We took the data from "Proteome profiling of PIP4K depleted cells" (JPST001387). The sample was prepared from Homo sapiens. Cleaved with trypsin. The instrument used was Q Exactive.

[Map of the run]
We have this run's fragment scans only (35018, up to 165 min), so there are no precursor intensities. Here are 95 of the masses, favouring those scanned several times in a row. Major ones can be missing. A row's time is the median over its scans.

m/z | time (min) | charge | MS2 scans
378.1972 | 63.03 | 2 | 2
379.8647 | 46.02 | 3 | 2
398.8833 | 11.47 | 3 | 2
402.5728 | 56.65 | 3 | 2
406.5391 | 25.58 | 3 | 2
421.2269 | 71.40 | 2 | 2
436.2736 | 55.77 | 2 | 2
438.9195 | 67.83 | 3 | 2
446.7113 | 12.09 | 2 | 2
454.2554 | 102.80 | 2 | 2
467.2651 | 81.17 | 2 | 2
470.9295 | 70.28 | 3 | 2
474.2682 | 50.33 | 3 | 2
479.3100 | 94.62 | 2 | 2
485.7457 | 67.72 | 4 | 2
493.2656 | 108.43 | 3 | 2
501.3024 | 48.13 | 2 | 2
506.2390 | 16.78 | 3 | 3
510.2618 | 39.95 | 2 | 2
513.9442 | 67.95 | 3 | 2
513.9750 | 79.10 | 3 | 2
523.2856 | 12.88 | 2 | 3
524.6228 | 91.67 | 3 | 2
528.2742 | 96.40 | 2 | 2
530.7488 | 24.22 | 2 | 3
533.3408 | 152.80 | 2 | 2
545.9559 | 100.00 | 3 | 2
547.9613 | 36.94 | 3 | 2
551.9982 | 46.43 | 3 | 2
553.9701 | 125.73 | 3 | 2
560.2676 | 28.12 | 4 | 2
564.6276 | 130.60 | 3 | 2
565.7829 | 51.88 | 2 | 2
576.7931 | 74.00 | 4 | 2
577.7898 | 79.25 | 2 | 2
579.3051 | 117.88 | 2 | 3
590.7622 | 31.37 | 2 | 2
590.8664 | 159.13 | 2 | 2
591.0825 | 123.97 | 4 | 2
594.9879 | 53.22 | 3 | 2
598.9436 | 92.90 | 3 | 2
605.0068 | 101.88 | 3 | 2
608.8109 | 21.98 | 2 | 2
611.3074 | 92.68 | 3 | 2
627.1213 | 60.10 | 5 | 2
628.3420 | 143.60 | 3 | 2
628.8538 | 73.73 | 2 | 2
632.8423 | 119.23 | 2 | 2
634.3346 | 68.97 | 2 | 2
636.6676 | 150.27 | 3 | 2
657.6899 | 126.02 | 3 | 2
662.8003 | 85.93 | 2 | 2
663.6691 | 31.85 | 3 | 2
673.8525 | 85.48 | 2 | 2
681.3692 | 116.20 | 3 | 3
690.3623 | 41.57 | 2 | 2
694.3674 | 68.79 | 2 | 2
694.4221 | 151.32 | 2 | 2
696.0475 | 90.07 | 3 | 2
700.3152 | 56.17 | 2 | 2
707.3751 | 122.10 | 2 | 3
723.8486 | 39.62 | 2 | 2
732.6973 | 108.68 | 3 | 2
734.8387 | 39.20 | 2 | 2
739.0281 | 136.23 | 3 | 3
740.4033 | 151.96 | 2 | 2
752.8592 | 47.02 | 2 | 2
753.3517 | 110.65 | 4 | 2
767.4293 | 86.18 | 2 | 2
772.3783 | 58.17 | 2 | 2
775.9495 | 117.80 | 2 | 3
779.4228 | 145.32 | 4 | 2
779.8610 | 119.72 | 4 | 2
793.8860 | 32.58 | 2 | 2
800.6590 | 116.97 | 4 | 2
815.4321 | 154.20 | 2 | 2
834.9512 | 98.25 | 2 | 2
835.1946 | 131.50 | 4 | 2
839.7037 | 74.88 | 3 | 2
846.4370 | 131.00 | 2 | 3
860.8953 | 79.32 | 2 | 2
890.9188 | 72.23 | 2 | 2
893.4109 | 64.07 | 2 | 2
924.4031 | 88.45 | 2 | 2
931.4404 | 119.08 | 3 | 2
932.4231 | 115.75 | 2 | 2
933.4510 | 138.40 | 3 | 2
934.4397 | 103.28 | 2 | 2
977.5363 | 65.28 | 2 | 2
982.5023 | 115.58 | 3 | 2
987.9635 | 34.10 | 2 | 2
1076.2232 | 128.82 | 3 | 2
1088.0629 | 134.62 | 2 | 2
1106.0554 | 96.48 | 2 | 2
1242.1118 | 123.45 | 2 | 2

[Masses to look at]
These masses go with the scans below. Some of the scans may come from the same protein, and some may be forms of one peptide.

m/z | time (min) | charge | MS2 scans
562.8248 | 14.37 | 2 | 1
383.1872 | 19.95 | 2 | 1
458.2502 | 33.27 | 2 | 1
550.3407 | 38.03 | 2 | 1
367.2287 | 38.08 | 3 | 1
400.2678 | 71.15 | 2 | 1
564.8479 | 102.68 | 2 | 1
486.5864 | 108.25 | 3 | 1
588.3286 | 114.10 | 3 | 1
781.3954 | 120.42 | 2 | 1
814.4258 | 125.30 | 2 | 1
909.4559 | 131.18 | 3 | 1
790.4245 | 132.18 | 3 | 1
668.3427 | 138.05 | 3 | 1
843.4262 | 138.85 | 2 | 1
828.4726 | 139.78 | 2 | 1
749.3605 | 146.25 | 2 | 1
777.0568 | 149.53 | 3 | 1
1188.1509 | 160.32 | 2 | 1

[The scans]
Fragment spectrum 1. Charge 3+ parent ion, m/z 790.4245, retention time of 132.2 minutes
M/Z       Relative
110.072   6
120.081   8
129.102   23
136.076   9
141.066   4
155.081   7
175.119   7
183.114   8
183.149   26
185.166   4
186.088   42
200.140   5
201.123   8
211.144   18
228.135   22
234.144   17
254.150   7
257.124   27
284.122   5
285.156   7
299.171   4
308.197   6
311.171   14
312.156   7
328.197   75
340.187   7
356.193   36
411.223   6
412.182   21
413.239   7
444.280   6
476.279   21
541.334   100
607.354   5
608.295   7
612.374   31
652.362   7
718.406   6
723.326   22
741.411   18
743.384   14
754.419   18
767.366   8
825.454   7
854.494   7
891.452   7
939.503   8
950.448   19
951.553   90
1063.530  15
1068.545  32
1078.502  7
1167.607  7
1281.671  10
Peptide call: AGAGVPGEQPVDLNLPLEAPPISK (fairly high)
Source protein: Protein AHNAK2 (AHNAK2, Q8IVF2)
Fragment assignments: y5 at 541.334; y9 at 951.553; a5 at 328.197; b5 at 356.193; y6 at 612.374; b4 at 257.124; int(LP-CO) at 183.149; y1-H2O at 129.102; int(LN) at 228.135; y9^2 at 476.279; int(PGEQ) at 412.182; y7 at 741.411; int(LP) at 211.144; y2 at 234.144; int(GVPG) at 311.171; int(IS-H2O) at 183.114; b9 at 767.366; int(IS) at 201.123; y8 at 854.494; b12 at 1078.502; int(GAGV) at 285.156; int(GVP) at 254.150; int(PVDLNL) at 652.362; int(PVD) at 312.156; int(PLE) at 340.187; int(PG) at 155.081; int(PLEA) at 411.223; y4 at 444.280; int(PPI) at 308.197; int(PGE) at 284.122; int(LN-CO) at 200.140
Probably mixed in: ANINVENAFFTLAR/2 at m/z 790.41, with y1 at 175.119; b2 at 186.088; b3 at 299.171; y5 at 607.354; y6 at 754.419; y8 at 939.503; y9 at 1068.545; y10 at 1167.607

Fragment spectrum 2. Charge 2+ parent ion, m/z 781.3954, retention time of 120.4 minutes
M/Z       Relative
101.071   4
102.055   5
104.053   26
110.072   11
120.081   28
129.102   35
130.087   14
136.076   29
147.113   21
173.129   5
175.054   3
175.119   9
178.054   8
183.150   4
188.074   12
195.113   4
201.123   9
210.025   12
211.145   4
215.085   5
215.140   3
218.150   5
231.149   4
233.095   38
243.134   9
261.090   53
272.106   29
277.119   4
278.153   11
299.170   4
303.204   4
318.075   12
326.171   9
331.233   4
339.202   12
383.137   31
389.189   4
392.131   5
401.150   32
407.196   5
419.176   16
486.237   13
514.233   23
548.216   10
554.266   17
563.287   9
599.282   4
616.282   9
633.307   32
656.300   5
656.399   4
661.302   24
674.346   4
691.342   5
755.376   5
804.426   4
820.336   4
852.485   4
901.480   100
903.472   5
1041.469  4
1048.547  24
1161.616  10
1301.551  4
Peptide call: C[+39.9949]KELFPIQMEGVK (low)
Source protein: Mitochondrial import receptor subunit TOM40 homolog (TOMM40, O96008), if the peptide is right
Fragment assignments: y8 at 901.480; int(ME) at 261.090; int(ME-CO) at 233.095; y1-H2O at 129.102; b3 at 401.150; a5 at 633.307; b3-H2O at 383.137; b2 at 272.106; F immonium at 120.081; M immonium at 104.053; y9 at 1048.547; b5 at 661.302; b4 at 514.233; y1 at 147.113; y1-NH3 at 130.087; a4 at 486.237; int(PIQ) at 339.202; y5 at 563.287; int(EL) at 243.134; E immonium at 102.055; y6 at 691.342; Q immonium at 101.071; y3 at 303.204; int(PI) at 211.145; y7 at 804.426; int(PIQME) at 599.282; int(PI-CO) at 183.150; int(EL-CO) at 215.140

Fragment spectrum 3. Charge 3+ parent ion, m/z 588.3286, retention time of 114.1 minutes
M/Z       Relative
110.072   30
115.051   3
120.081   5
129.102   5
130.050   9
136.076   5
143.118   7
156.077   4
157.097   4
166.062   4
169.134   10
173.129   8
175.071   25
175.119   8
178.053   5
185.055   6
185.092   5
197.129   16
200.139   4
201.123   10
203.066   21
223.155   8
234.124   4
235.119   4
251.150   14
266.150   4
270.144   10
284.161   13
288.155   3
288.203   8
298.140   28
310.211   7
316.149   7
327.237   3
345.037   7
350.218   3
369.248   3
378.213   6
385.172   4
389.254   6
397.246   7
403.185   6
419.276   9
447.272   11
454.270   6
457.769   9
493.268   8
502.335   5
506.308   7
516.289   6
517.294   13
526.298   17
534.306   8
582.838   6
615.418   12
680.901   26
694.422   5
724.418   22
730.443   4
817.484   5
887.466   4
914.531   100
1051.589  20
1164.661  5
Peptide call: DSLSPVLHPSDLILTR (high)
Source protein: GPN-loop GTPase 1 (GPN1, Q9HCN4)
Fragment assignments: y8 at 914.531; H immonium at 110.072; b3-H2O at 298.140; y12^2 at 680.901; a2 at 175.071; y13^2 at 724.418; b2 at 203.066; y9 at 1051.589; y9^2 at 526.298; int(PV) at 197.129; int(LH) at 251.150; int(SPV) at 284.161; y9-H2O^2 at 517.294; y5 at 615.418; int(PVLH) at 447.272; int(PV-CO) at 169.134; int(SL) at 201.123; y8^2 at 457.769; y1 at 175.119; int(SL-CO) at 173.129; int(LH-CO) at 223.155; int(PVL) at 310.211; b3 at 316.149; int(LSPV) at 397.246; b4 at 403.185; y10^2 at 582.838; y3 at 389.254; b2-H2O at 185.055; y7 at 817.484; int(SP) at 185.092; y4 at 502.335; int(SP-CO) at 157.097; int(HP) at 235.119; b4-H2O at 385.172; int(SPV-H2O) at 266.150; y6 at 730.443; a3 at 288.155; int(VLH) at 350.218

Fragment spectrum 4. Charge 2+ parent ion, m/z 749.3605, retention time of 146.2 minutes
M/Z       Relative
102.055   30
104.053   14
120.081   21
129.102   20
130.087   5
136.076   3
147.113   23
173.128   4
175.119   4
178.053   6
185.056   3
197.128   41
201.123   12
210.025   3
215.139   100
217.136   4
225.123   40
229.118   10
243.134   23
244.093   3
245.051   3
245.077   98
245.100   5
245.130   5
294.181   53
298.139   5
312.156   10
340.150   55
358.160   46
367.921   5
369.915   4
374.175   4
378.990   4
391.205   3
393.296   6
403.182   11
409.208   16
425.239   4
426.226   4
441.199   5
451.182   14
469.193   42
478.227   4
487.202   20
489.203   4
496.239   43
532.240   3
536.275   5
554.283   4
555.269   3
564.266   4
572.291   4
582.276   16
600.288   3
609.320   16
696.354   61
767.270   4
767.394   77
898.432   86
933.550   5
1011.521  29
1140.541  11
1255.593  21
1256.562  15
Peptide call: ELDELMASLSDFK (high)
Source protein: Paxillin (PXN, P49023)
Fragment assignments: a2 at 215.139; int(DE) at 245.077; y8 at 898.432; y7 at 767.394; y6 at 696.354; b3-H2O at 340.150; y2 at 294.181; b3 at 358.160; y4 at 496.239; b4-H2O at 469.193; b2-H2O at 225.123; a1 at 102.055; y9 at 1011.521; b2 at 243.134; y1 at 147.113; y11 at 1255.593; F immonium at 120.081; y1-H2O at 129.102; b4 at 487.202; b5-H2O at 582.276; y5 at 609.320; y3 at 409.208; M immonium at 104.053; int(SL) at 201.123; int(SLSD) at 403.182; int(LD) at 229.118; int(LM) at 245.130; y1-NH3 at 130.087; a5 at 572.291; int(ELM) at 374.175; int(SL-CO) at 173.128; y4-H2O at 478.227; int(LM-CO) at 217.136; int(DELM) at 489.203; b5 at 600.288

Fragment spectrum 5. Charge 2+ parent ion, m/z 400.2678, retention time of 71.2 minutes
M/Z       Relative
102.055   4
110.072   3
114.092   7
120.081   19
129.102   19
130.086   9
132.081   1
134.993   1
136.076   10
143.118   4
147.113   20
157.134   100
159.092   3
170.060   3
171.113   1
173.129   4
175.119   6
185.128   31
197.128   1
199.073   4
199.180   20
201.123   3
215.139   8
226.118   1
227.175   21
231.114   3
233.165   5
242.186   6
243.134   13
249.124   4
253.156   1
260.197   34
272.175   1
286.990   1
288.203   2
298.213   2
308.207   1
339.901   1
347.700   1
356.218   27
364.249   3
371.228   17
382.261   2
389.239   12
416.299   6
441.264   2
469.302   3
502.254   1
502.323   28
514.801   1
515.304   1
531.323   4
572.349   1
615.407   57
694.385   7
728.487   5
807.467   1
Peptide call: ALLLELK (high)
Source protein: Ubiquitin-conjugating enzyme E2 R1 (CDC34, P49427)
Fragment assignments: a2 at 157.134; y5 at 615.407; y2 at 260.197; b2 at 185.128; y4 at 502.323; int(LLE) at 356.218; int(LL) at 227.175; int(LL-CO) at 199.180; y1 at 147.113; y1-H2O at 129.102; y3-H2O at 371.228; int(LE) at 243.134; y3 at 389.239; y1-NH3 at 130.086; int(LE-CO) at 215.139; y2-H2O at 242.186; y6 at 728.487; E immonium at 102.055; int(LLLE) at 469.302; b3 at 298.213; y5^2 at 308.207

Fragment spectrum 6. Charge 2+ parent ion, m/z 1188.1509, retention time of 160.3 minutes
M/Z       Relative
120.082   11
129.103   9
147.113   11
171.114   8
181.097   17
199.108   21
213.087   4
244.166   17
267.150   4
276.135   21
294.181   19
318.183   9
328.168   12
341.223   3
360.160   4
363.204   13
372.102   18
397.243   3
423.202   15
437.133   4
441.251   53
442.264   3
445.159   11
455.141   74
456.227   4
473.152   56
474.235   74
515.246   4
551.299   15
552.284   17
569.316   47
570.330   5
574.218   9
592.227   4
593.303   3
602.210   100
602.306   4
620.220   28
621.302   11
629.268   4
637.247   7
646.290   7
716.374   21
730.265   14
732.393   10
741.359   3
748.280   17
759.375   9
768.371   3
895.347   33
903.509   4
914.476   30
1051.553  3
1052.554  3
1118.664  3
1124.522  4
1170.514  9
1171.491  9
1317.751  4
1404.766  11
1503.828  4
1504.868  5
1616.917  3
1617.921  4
Peptide call: IMDATNILVSPLVYLYPDIPK (fairly high)
Source protein: Signal transducer and activator of transcription 3 (STAT3, P40763)
Fragment assignments: y2 at 244.166; y1 at 147.113; y12 at 1404.766; y6 at 732.393; y1-H2O at 129.103; b7 at 759.375; b6 at 646.290; b6-NH3 at 629.268; y11 at 1317.751; b3 at 360.160; y13 at 1503.828; y14 13C at 1617.921; b7-H2O at 741.359; y14 at 1616.917

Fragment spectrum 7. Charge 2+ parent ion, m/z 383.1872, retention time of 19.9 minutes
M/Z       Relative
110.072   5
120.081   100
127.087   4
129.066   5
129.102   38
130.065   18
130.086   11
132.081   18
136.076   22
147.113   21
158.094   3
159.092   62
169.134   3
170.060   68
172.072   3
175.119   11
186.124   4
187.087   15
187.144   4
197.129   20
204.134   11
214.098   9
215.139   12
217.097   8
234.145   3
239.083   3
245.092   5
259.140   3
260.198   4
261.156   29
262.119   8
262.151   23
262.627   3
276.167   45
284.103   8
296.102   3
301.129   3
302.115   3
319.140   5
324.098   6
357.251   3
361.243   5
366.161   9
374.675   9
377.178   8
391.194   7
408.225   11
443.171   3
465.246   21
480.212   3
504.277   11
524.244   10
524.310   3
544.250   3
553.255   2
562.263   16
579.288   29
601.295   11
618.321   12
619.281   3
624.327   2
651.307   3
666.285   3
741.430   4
Peptide call: WNGFGGK (high)
Source protein: Oxidized purine nucleoside triphosphate hydrolase (NUDT1, P36639)
Fragment assignments: F immonium at 120.081; W immonium at 159.092; y1-H2O at 129.102; y6 at 579.288; y3 at 261.156; y5 at 465.246; y1 at 147.113; y6-NH3 at 562.263; y4 at 408.225; y1-NH3 at 130.086; y2 at 204.134; precursor-NH3^2 at 374.675; int(GFG) at 262.119; b2-NH3 at 284.103; y4-NH3 at 391.194; int(NGF) at 319.140; y2-H2O at 186.124; int(NG) at 172.072; b2 at 301.129

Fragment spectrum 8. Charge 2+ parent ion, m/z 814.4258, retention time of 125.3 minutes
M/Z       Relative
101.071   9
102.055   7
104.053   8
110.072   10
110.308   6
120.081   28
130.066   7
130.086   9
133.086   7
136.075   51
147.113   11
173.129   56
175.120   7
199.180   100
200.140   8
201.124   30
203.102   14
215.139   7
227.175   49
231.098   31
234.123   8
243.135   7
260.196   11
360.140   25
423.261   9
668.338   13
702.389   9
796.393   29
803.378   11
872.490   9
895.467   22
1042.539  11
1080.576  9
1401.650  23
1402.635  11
Peptide call: LITEEFVQMNYLK (high)
Source protein: Necdin (NDN, Q99608)
Fragment assignments: a2 at 199.180; Y immonium at 136.075; b2 at 227.175; int(TE) at 231.098; y6 at 796.393; F immonium at 120.081; int(TEE) at 360.140; y11 at 1401.650; y7 at 895.467; int(TE-CO) at 203.102; y5 at 668.338; y2 at 260.196; y1 at 147.113; y8 at 1042.539; Q immonium at 101.071; y1-NH3 at 130.086; y3 at 423.261; M immonium at 104.053; E immonium at 102.055; int(IT) at 215.139

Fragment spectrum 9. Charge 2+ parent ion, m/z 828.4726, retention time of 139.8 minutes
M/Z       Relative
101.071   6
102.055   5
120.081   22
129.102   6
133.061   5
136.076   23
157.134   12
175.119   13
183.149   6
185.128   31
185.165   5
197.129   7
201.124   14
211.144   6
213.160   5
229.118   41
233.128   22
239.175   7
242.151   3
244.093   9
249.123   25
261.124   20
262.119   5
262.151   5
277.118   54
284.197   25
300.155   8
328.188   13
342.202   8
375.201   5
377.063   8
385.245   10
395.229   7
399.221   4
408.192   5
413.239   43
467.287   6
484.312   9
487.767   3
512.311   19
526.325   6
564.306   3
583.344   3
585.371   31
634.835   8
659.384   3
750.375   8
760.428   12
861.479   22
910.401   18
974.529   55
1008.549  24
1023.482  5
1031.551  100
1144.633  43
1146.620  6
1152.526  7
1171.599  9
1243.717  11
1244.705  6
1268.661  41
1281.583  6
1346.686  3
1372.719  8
Peptide call: ALVEVLGPYEPLLSR (high)
Source protein: Reticulophagy regulator 3 (RETREG3, Q86VR2)
Fragment assignments: y9 at 1031.551; y8 at 974.529; b4 at 413.239; y10 at 1144.633; int(VE) at 229.118; b2 at 185.128; y5 at 585.371; b3 at 284.197; Y immonium at 136.076; int(PY-CO) at 233.128; int(PY) at 261.124; b5 at 512.311; int(LS) at 201.124; int(VEV) at 328.188; y1 at 175.119; a2 at 157.134; a4 at 385.245; a5 at 484.312; int(LVE) at 342.202; b4-H2O at 395.229; int(PL-CO) at 183.149; int(PL) at 211.144; y2 at 262.151; int(LV) at 213.160; int(LV-CO) at 185.165; E immonium at 102.055; int(EVLG) at 399.221; y8^2 at 487.767; y10-NH3^2 at 564.306
Probably mixed in: FEIPYFTTSGIQVR/2 at m/z 829.43, with b2 at 277.118; y6 at 659.384; y7 at 760.428; y8 at 861.479; y9 at 1008.549; y11 at 1268.661

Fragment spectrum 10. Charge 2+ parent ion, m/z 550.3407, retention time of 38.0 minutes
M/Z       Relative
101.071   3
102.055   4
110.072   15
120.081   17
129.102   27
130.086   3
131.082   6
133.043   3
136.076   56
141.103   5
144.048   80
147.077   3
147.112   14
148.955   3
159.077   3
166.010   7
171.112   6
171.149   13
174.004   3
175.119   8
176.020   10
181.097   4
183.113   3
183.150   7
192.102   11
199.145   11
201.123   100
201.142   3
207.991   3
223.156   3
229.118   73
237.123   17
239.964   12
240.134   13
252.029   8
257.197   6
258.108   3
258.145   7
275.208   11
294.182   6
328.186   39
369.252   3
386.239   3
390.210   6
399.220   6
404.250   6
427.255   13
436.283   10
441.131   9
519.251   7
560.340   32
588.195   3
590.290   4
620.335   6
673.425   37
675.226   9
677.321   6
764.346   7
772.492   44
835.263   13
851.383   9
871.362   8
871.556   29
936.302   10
Peptide call: DIVVLGVEKK (high)
Source protein: Proteasome subunit alpha type-7 (PSMA7, O14818)
Fragment assignments: a2 at 201.123; b2 at 229.118; y7 at 772.492; b3 at 328.186; y6 at 673.425; y5 at 560.340; y8 at 871.556; y1-H2O at 129.102; y1 at 147.112; int(VV-CO) at 171.149; b4 at 427.255; int(EK-H2O) at 240.134; y2 at 275.208; int(VV) at 199.145; y8^2 at 436.283; int(EK) at 258.145; int(LG) at 171.112; y3 at 404.250; y2-H2O at 257.197; int(LGVE) at 399.220; E immonium at 102.055; y1-NH3 at 130.086; y3-H2O at 386.239; int(VVLG) at 369.252

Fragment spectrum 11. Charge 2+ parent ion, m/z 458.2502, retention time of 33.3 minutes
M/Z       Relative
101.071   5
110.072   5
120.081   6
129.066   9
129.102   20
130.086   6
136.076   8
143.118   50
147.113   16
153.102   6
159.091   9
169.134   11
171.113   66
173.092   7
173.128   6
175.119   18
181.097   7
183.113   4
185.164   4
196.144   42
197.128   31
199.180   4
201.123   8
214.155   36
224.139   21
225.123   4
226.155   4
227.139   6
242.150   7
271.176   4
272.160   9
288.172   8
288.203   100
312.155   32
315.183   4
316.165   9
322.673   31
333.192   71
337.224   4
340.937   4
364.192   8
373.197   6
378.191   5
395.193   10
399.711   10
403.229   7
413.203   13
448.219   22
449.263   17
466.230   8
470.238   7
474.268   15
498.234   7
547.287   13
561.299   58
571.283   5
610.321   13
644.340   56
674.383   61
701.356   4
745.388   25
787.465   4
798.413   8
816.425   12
Peptide call: VATPVDWK (high)
Source protein: Peroxiredoxin-6 (PRDX6, P30041)
Fragment assignments: y2 at 333.192; b2 at 171.113; y5 at 644.340; a2 at 143.118; int(PVD) at 312.155; y5^2 at 322.673; y6 at 745.388; y3 at 448.219; y1-H2O at 129.102; y1 at 147.113; y4 at 547.287; int(TPVD) at 413.203; y7 at 816.425; y7-H2O^2 at 399.711; b3 at 272.160; y2-NH3 at 316.165; W immonium at 159.091; y6-H2O^2 at 364.192; y7-H2O at 798.413; int(PVDW) at 498.234; b2-H2O at 153.102; y1-NH3 at 130.086; y6^2 at 373.197; y2-H2O at 315.183
Probably mixed in: QILSADLR/2 at m/z 458.27, with y1 at 175.119; b2 at 242.150; y2 at 288.203; y3 at 403.229; y4 at 474.268; y5 at 561.299; y6 at 674.383; y7 at 787.465

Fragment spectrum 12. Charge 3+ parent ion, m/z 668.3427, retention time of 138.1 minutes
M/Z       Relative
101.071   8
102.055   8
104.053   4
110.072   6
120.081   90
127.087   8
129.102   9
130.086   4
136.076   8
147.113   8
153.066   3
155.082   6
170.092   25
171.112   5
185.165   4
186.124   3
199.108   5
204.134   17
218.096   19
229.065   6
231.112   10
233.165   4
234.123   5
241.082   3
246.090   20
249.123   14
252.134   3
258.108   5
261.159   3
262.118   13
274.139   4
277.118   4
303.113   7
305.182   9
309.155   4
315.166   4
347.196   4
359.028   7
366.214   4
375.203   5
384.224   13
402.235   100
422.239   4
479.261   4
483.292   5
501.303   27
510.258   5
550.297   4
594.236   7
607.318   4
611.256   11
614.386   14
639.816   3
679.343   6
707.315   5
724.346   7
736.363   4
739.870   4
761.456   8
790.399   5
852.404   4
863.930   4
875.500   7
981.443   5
Peptide call: NMGPPGGLQEFNFIVPTGK (high)
Source protein: Far upstream element-binding protein 1 (FUBP1, Q96AE4)
Fragment assignments: y4 at 402.235; F immonium at 120.081; y5 at 501.303; b2 at 246.090; a2 at 218.096; y2 at 204.134; int(EF-CO) at 249.123; y6 at 614.386; y4-H2O at 384.224; int(FN) at 262.118; b7 at 611.256; y1-H2O at 129.102; y3 at 305.182; y7 at 761.456; E immonium at 102.055; Q immonium at 101.071; y1 at 147.113; int(GP-CO) at 127.087; b8 at 724.346; y8 at 875.500; b3 at 303.113; b7-NH3 at 594.236; int(GP) at 155.082; b2-NH3 at 229.065; int(QE) at 258.108; int(FN-CO) at 234.123; int(NFI) at 375.203; b8-NH3 at 707.315; int(GL) at 171.112; b10 at 981.443; y5-H2O at 483.292; int(PT) at 199.108; int(FI-CO) at 233.165; int(PPGGL) at 422.239; b9 at 852.404; int(PPGGLQ) at 550.297; int(GPPG) at 309.155; y1-NH3 at 130.086; int(EF) at 277.118; M immonium at 104.053; y2-H2O at 186.124; int(GPP) at 252.134; int(FI) at 261.159

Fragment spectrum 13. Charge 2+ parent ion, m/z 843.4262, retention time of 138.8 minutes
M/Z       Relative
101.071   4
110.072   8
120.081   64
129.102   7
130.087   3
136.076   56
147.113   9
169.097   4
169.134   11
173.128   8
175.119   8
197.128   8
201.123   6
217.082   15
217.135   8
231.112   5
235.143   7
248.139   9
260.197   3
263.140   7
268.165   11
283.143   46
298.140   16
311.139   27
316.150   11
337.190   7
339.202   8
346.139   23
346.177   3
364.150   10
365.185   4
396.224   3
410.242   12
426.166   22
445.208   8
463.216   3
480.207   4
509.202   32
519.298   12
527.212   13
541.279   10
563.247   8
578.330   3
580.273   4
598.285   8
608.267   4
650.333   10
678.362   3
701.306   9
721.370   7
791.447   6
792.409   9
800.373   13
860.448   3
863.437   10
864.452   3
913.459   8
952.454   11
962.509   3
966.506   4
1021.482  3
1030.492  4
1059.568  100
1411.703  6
Peptide call: no confident match

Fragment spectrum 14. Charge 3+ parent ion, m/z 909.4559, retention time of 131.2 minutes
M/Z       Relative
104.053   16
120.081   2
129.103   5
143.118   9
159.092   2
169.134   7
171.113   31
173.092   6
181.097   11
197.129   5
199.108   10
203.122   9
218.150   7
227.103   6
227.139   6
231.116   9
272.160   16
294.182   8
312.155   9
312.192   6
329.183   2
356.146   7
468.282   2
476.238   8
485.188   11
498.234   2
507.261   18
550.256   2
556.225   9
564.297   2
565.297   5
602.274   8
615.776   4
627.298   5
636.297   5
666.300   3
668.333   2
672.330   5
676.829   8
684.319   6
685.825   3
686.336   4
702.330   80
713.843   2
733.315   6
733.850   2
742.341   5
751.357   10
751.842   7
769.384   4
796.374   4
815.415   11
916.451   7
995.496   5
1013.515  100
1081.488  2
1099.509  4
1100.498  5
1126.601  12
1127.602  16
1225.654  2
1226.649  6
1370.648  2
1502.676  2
Peptide call: VATPVDWKDGDSVMVLPTIPEEEAK (high)
Source protein: Peroxiredoxin-6 (PRDX6, P30041)
Fragment assignments: y9 at 1013.515; y6 at 702.330; b2 at 171.113; y9^2 at 507.261; b3 at 272.160; M immonium at 104.053; y10 13C at 1127.602; y10 at 1126.601; int(TP-H2O) at 181.097; y7 at 815.415; int(PEEE) at 485.188; int(TP) at 199.108; b14^2 at 751.357; int(PVD) at 312.155; int(VM) at 231.116; a2 at 143.118; int(PEEEA) at 556.225; int(VM-CO) at 203.122; b13-H2O^2 at 676.829; int(LPT-H2O) at 294.182; y4 at 476.238; int(PEE) at 356.146; int(PV-CO) at 169.134; y8 at 916.451; y2 at 218.150; y6-H2O at 684.319; int(AT) at 173.092; int(PE) at 227.103; int(LPT) at 312.192; b6-H2O at 565.297; b14-H2O^2 at 742.341; int(PV) at 197.129; b12-H2O^2 at 627.298; b12^2 at 636.297; b9-NH3 at 995.496; y1-H2O at 129.103; b7 at 769.384; b13^2 at 685.825; W immonium at 159.092; y11 at 1225.654; b13 at 1370.648; b5 at 468.282; int(PVDW) at 498.234; y3-H2O at 329.183

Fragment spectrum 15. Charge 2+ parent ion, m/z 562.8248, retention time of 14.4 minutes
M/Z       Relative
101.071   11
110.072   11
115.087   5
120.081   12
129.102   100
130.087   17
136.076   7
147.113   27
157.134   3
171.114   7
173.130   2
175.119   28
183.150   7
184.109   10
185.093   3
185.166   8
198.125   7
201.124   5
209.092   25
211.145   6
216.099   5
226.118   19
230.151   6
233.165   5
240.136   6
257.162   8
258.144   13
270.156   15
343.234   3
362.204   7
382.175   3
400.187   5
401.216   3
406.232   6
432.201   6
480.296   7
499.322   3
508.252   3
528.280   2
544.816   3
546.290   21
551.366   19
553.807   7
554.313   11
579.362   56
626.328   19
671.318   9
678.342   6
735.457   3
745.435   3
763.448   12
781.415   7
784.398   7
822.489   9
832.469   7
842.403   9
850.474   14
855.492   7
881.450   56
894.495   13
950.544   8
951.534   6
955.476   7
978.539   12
Peptide call: [+42.0106]-ARPLVPSSQK (high)
Source protein: Ubiquitin-conjugating enzyme E2 R1 (CDC34, P49427)
Fragment assignments: y1-H2O at 129.102; b5 at 579.362; y1 at 147.113; y5 at 546.290; a5 at 551.366; y1-NH3 at 130.087; b2 at 270.156; b8 at 850.474; y2-NH3 at 258.144; b9 at 978.539; b7 at 763.448; precursor-NH3^2 at 554.313; Q immonium at 101.071; a8 at 822.489; a9 at 950.544; y2-H2O at 257.162; b4 at 480.296; y3 at 362.204; y8 at 855.492; b8-H2O at 832.469; a7 at 735.457; b7-H2O at 745.435; y5-H2O at 528.280

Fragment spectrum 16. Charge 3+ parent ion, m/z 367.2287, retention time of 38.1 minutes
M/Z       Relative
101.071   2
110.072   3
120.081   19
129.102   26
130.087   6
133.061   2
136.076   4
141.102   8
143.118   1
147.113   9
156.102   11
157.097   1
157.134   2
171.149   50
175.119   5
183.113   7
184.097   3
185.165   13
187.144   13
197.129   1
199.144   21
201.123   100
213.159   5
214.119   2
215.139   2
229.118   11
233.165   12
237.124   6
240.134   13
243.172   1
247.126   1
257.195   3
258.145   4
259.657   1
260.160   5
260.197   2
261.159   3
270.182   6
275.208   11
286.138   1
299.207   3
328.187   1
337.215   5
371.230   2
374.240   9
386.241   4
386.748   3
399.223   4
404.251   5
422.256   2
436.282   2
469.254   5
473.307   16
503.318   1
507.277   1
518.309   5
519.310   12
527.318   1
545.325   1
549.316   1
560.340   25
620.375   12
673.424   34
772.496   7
The same neutral mass as scan 10, in a different charge state and at about the same time. Shared peaks include that scan's b3, y1, y2, y3, y5, y6, y7 and y8^2.
Peptide call: DIVVLGVEKK (high)
Source protein: Proteasome subunit alpha type-7 (PSMA7, O14818)
Fragment assignments: a2 at 201.123; int(VV-CO) at 171.149; y6 at 673.424; y1-H2O at 129.102; y5 at 560.340; int(VV) at 199.144; int(IV-CO) at 185.165; int(EK-H2O) at 240.134; b2 at 229.118; y2 at 275.208; y1 at 147.113; y7 at 772.496; int(VLG) at 270.182; y1-NH3 at 130.087; y3 at 404.251; int(IV) at 213.159; y6^2 at 337.215; int(LGVE) at 399.223; y3-H2O at 386.241; int(EK) at 258.145; y2-H2O at 257.195; y7^2 at 386.748; y8^2 at 436.282; b3 at 328.187; int(GVE) at 286.138; y4 at 503.318; int(GV) at 157.097

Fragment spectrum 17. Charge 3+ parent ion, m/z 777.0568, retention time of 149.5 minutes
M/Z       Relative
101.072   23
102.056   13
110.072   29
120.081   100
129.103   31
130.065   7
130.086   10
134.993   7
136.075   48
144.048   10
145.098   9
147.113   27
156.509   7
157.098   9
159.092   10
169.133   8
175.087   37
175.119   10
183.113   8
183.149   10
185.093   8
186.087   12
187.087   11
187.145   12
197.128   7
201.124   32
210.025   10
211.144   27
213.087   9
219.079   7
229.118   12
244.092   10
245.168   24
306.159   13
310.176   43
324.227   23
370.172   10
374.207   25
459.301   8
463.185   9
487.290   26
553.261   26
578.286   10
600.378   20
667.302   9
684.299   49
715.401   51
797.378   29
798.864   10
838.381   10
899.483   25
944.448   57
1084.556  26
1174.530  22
Peptide call: YPLIIDPSGQATEFIMNEYK (fairly high)
Source protein: Cytoplasmic dynein 1 heavy chain 1 (DYNC1H1, Q14204)
Fragment assignments: F immonium at 120.081; y7 at 944.448; b6 at 715.401; y5 at 684.299; Y immonium at 136.075; y2 at 310.176; int(ID-CO) at 201.124; y1-H2O at 129.103; y6 at 797.378; y1 at 147.113; int(PL) at 211.144; b4 at 487.290; b10 at 1084.556; y4 at 553.261; b8 at 899.483; b3 at 374.207; Q immonium at 101.072; int(PLI) at 324.227; y9 at 1174.530; b5 at 600.378; E immonium at 102.056; int(ID) at 229.118; int(GQ) at 186.087; y1-NH3 at 130.086; y14-H2O^2 at 798.864; int(PSGQ) at 370.172; int(PL-CO) at 183.149; int(NE) at 244.092; int(PS-CO) at 157.098; int(DP) at 213.087; int(PS) at 185.093

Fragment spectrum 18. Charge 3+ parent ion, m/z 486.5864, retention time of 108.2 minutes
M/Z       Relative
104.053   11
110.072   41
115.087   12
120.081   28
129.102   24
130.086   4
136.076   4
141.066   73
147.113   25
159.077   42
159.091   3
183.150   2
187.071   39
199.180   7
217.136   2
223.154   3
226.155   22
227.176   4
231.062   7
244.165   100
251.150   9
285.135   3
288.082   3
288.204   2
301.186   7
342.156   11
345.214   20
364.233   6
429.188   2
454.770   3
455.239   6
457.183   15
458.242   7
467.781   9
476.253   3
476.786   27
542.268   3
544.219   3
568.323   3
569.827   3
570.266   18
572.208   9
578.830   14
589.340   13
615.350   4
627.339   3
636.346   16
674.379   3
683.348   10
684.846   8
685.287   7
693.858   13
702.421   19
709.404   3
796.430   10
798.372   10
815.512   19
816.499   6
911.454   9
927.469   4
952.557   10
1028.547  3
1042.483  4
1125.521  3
Peptide call: ADDGFHLLLMTPK (high)
Source protein: Nucleolar protein 6 (NOL6, Q9H6R4)
Fragment assignments: y2 at 244.165; a2 at 159.077; H immonium at 110.072; b2 at 187.071; F immonium at 120.081; y8^2 at 476.786; y1 at 147.113; y1-H2O at 129.102; y2-H2O at 226.155; y3 at 345.214; y6 at 702.421; y7 at 815.512; y11^2 at 636.346; int(DGFH) at 457.183; y10^2 at 578.830; y12^2 at 693.858; y5 at 589.340; M immonium at 104.053; int(GFH) at 342.156; y8 at 952.557; y8-H2O^2 at 467.781; int(HL) at 251.150; y12-H2O^2 at 684.846; y4-H2O at 458.242; int(LL-CO) at 199.180; int(DD) at 231.062; int(GFHL) at 455.239; int(HLL) at 364.233; y1-NH3 at 130.086; int(LL) at 227.176; y11-H2O^2 at 627.339; int(FH) at 285.135; int(DDG) at 288.082; y4 at 476.253; int(HL-CO) at 223.154; y10-H2O^2 at 569.827

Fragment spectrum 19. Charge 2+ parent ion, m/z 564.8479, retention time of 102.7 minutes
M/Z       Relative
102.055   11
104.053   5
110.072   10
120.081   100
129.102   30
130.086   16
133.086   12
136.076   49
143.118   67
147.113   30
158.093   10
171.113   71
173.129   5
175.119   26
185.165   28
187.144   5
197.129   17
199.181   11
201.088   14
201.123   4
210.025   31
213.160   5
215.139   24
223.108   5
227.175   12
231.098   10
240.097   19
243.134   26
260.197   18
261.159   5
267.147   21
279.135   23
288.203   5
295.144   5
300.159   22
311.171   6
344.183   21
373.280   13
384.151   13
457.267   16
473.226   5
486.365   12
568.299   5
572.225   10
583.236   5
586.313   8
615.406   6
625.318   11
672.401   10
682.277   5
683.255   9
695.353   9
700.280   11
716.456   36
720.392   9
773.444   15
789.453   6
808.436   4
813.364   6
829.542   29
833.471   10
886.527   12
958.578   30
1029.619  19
Peptide call: VAEITELILK (high)
Source protein: Exosome complex component RRP45 (EXOSC9, Q06265)
Fragment assignments: b2 at 171.113; a2 at 143.118; y6 at 716.456; y1 at 147.113; y8 at 958.578; y1-H2O at 129.102; y7 at 829.542; int(EIT) at 344.183; y9 at 1029.619; y2 at 260.197; y1-NH3 at 130.086; int(ITEL) at 457.267; y3 at 373.280; y4 at 486.365; E immonium at 102.055; b6-H2O at 625.318; y5 at 615.406; int(EITE) at 473.226

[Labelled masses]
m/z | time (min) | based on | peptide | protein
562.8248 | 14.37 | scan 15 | [+42.0106]-ARPLVPSSQK | CDC34
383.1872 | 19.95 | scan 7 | WNGFGGK | NUDT1
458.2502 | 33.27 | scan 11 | VATPVDWK | PRDX6
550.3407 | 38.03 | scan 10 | DIVVLGVEKK | PSMA7
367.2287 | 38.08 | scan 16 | DIVVLGVEKK | PSMA7
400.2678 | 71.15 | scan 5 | ALLLELK | CDC34
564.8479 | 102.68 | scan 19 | VAEITELILK | EXOSC9
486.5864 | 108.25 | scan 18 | ADDGFHLLLMTPK | NOL6
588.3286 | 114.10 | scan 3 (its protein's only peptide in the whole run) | DSLSPVLHPSDLILTR | GPN1 (rests on one peptide)
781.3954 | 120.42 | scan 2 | C[+39.9949]KELFPIQMEGVK (only a guess) | TOMM40, if the peptide is right
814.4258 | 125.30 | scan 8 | LITEEFVQMNYLK | NDN
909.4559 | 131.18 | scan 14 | VATPVDWKDGDSVMVLPTIPEEEAK | PRDX6
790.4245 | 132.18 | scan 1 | AGAGVPGEQPVDLNLPLEAPPISK | AHNAK2
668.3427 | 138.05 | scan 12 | NMGPPGGLQEFNFIVPTGK | FUBP1
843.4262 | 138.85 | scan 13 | unknown | -
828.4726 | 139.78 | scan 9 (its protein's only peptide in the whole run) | ALVEVLGPYEPLLSR | RETREG3 (rests on one peptide)
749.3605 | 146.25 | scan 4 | ELDELMASLSDFK | PXN
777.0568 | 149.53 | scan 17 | YPLIIDPSGQATEFIMNEYK | DYNC1H1
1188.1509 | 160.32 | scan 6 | IMDATNILVSPLVYLYPDIPK | STAT3

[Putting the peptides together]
- Scans 5 and 15: 2 peptides of Ubiquitin-conjugating enzyme E2 R1 (CDC34, P49427). These scans cover residues 2-18 of its 236 residues.
- Scans 11 and 14: 2 peptides of Peroxiredoxin-6 (PRDX6, P30041). These scans cover residues 175-199 of its 224 residues.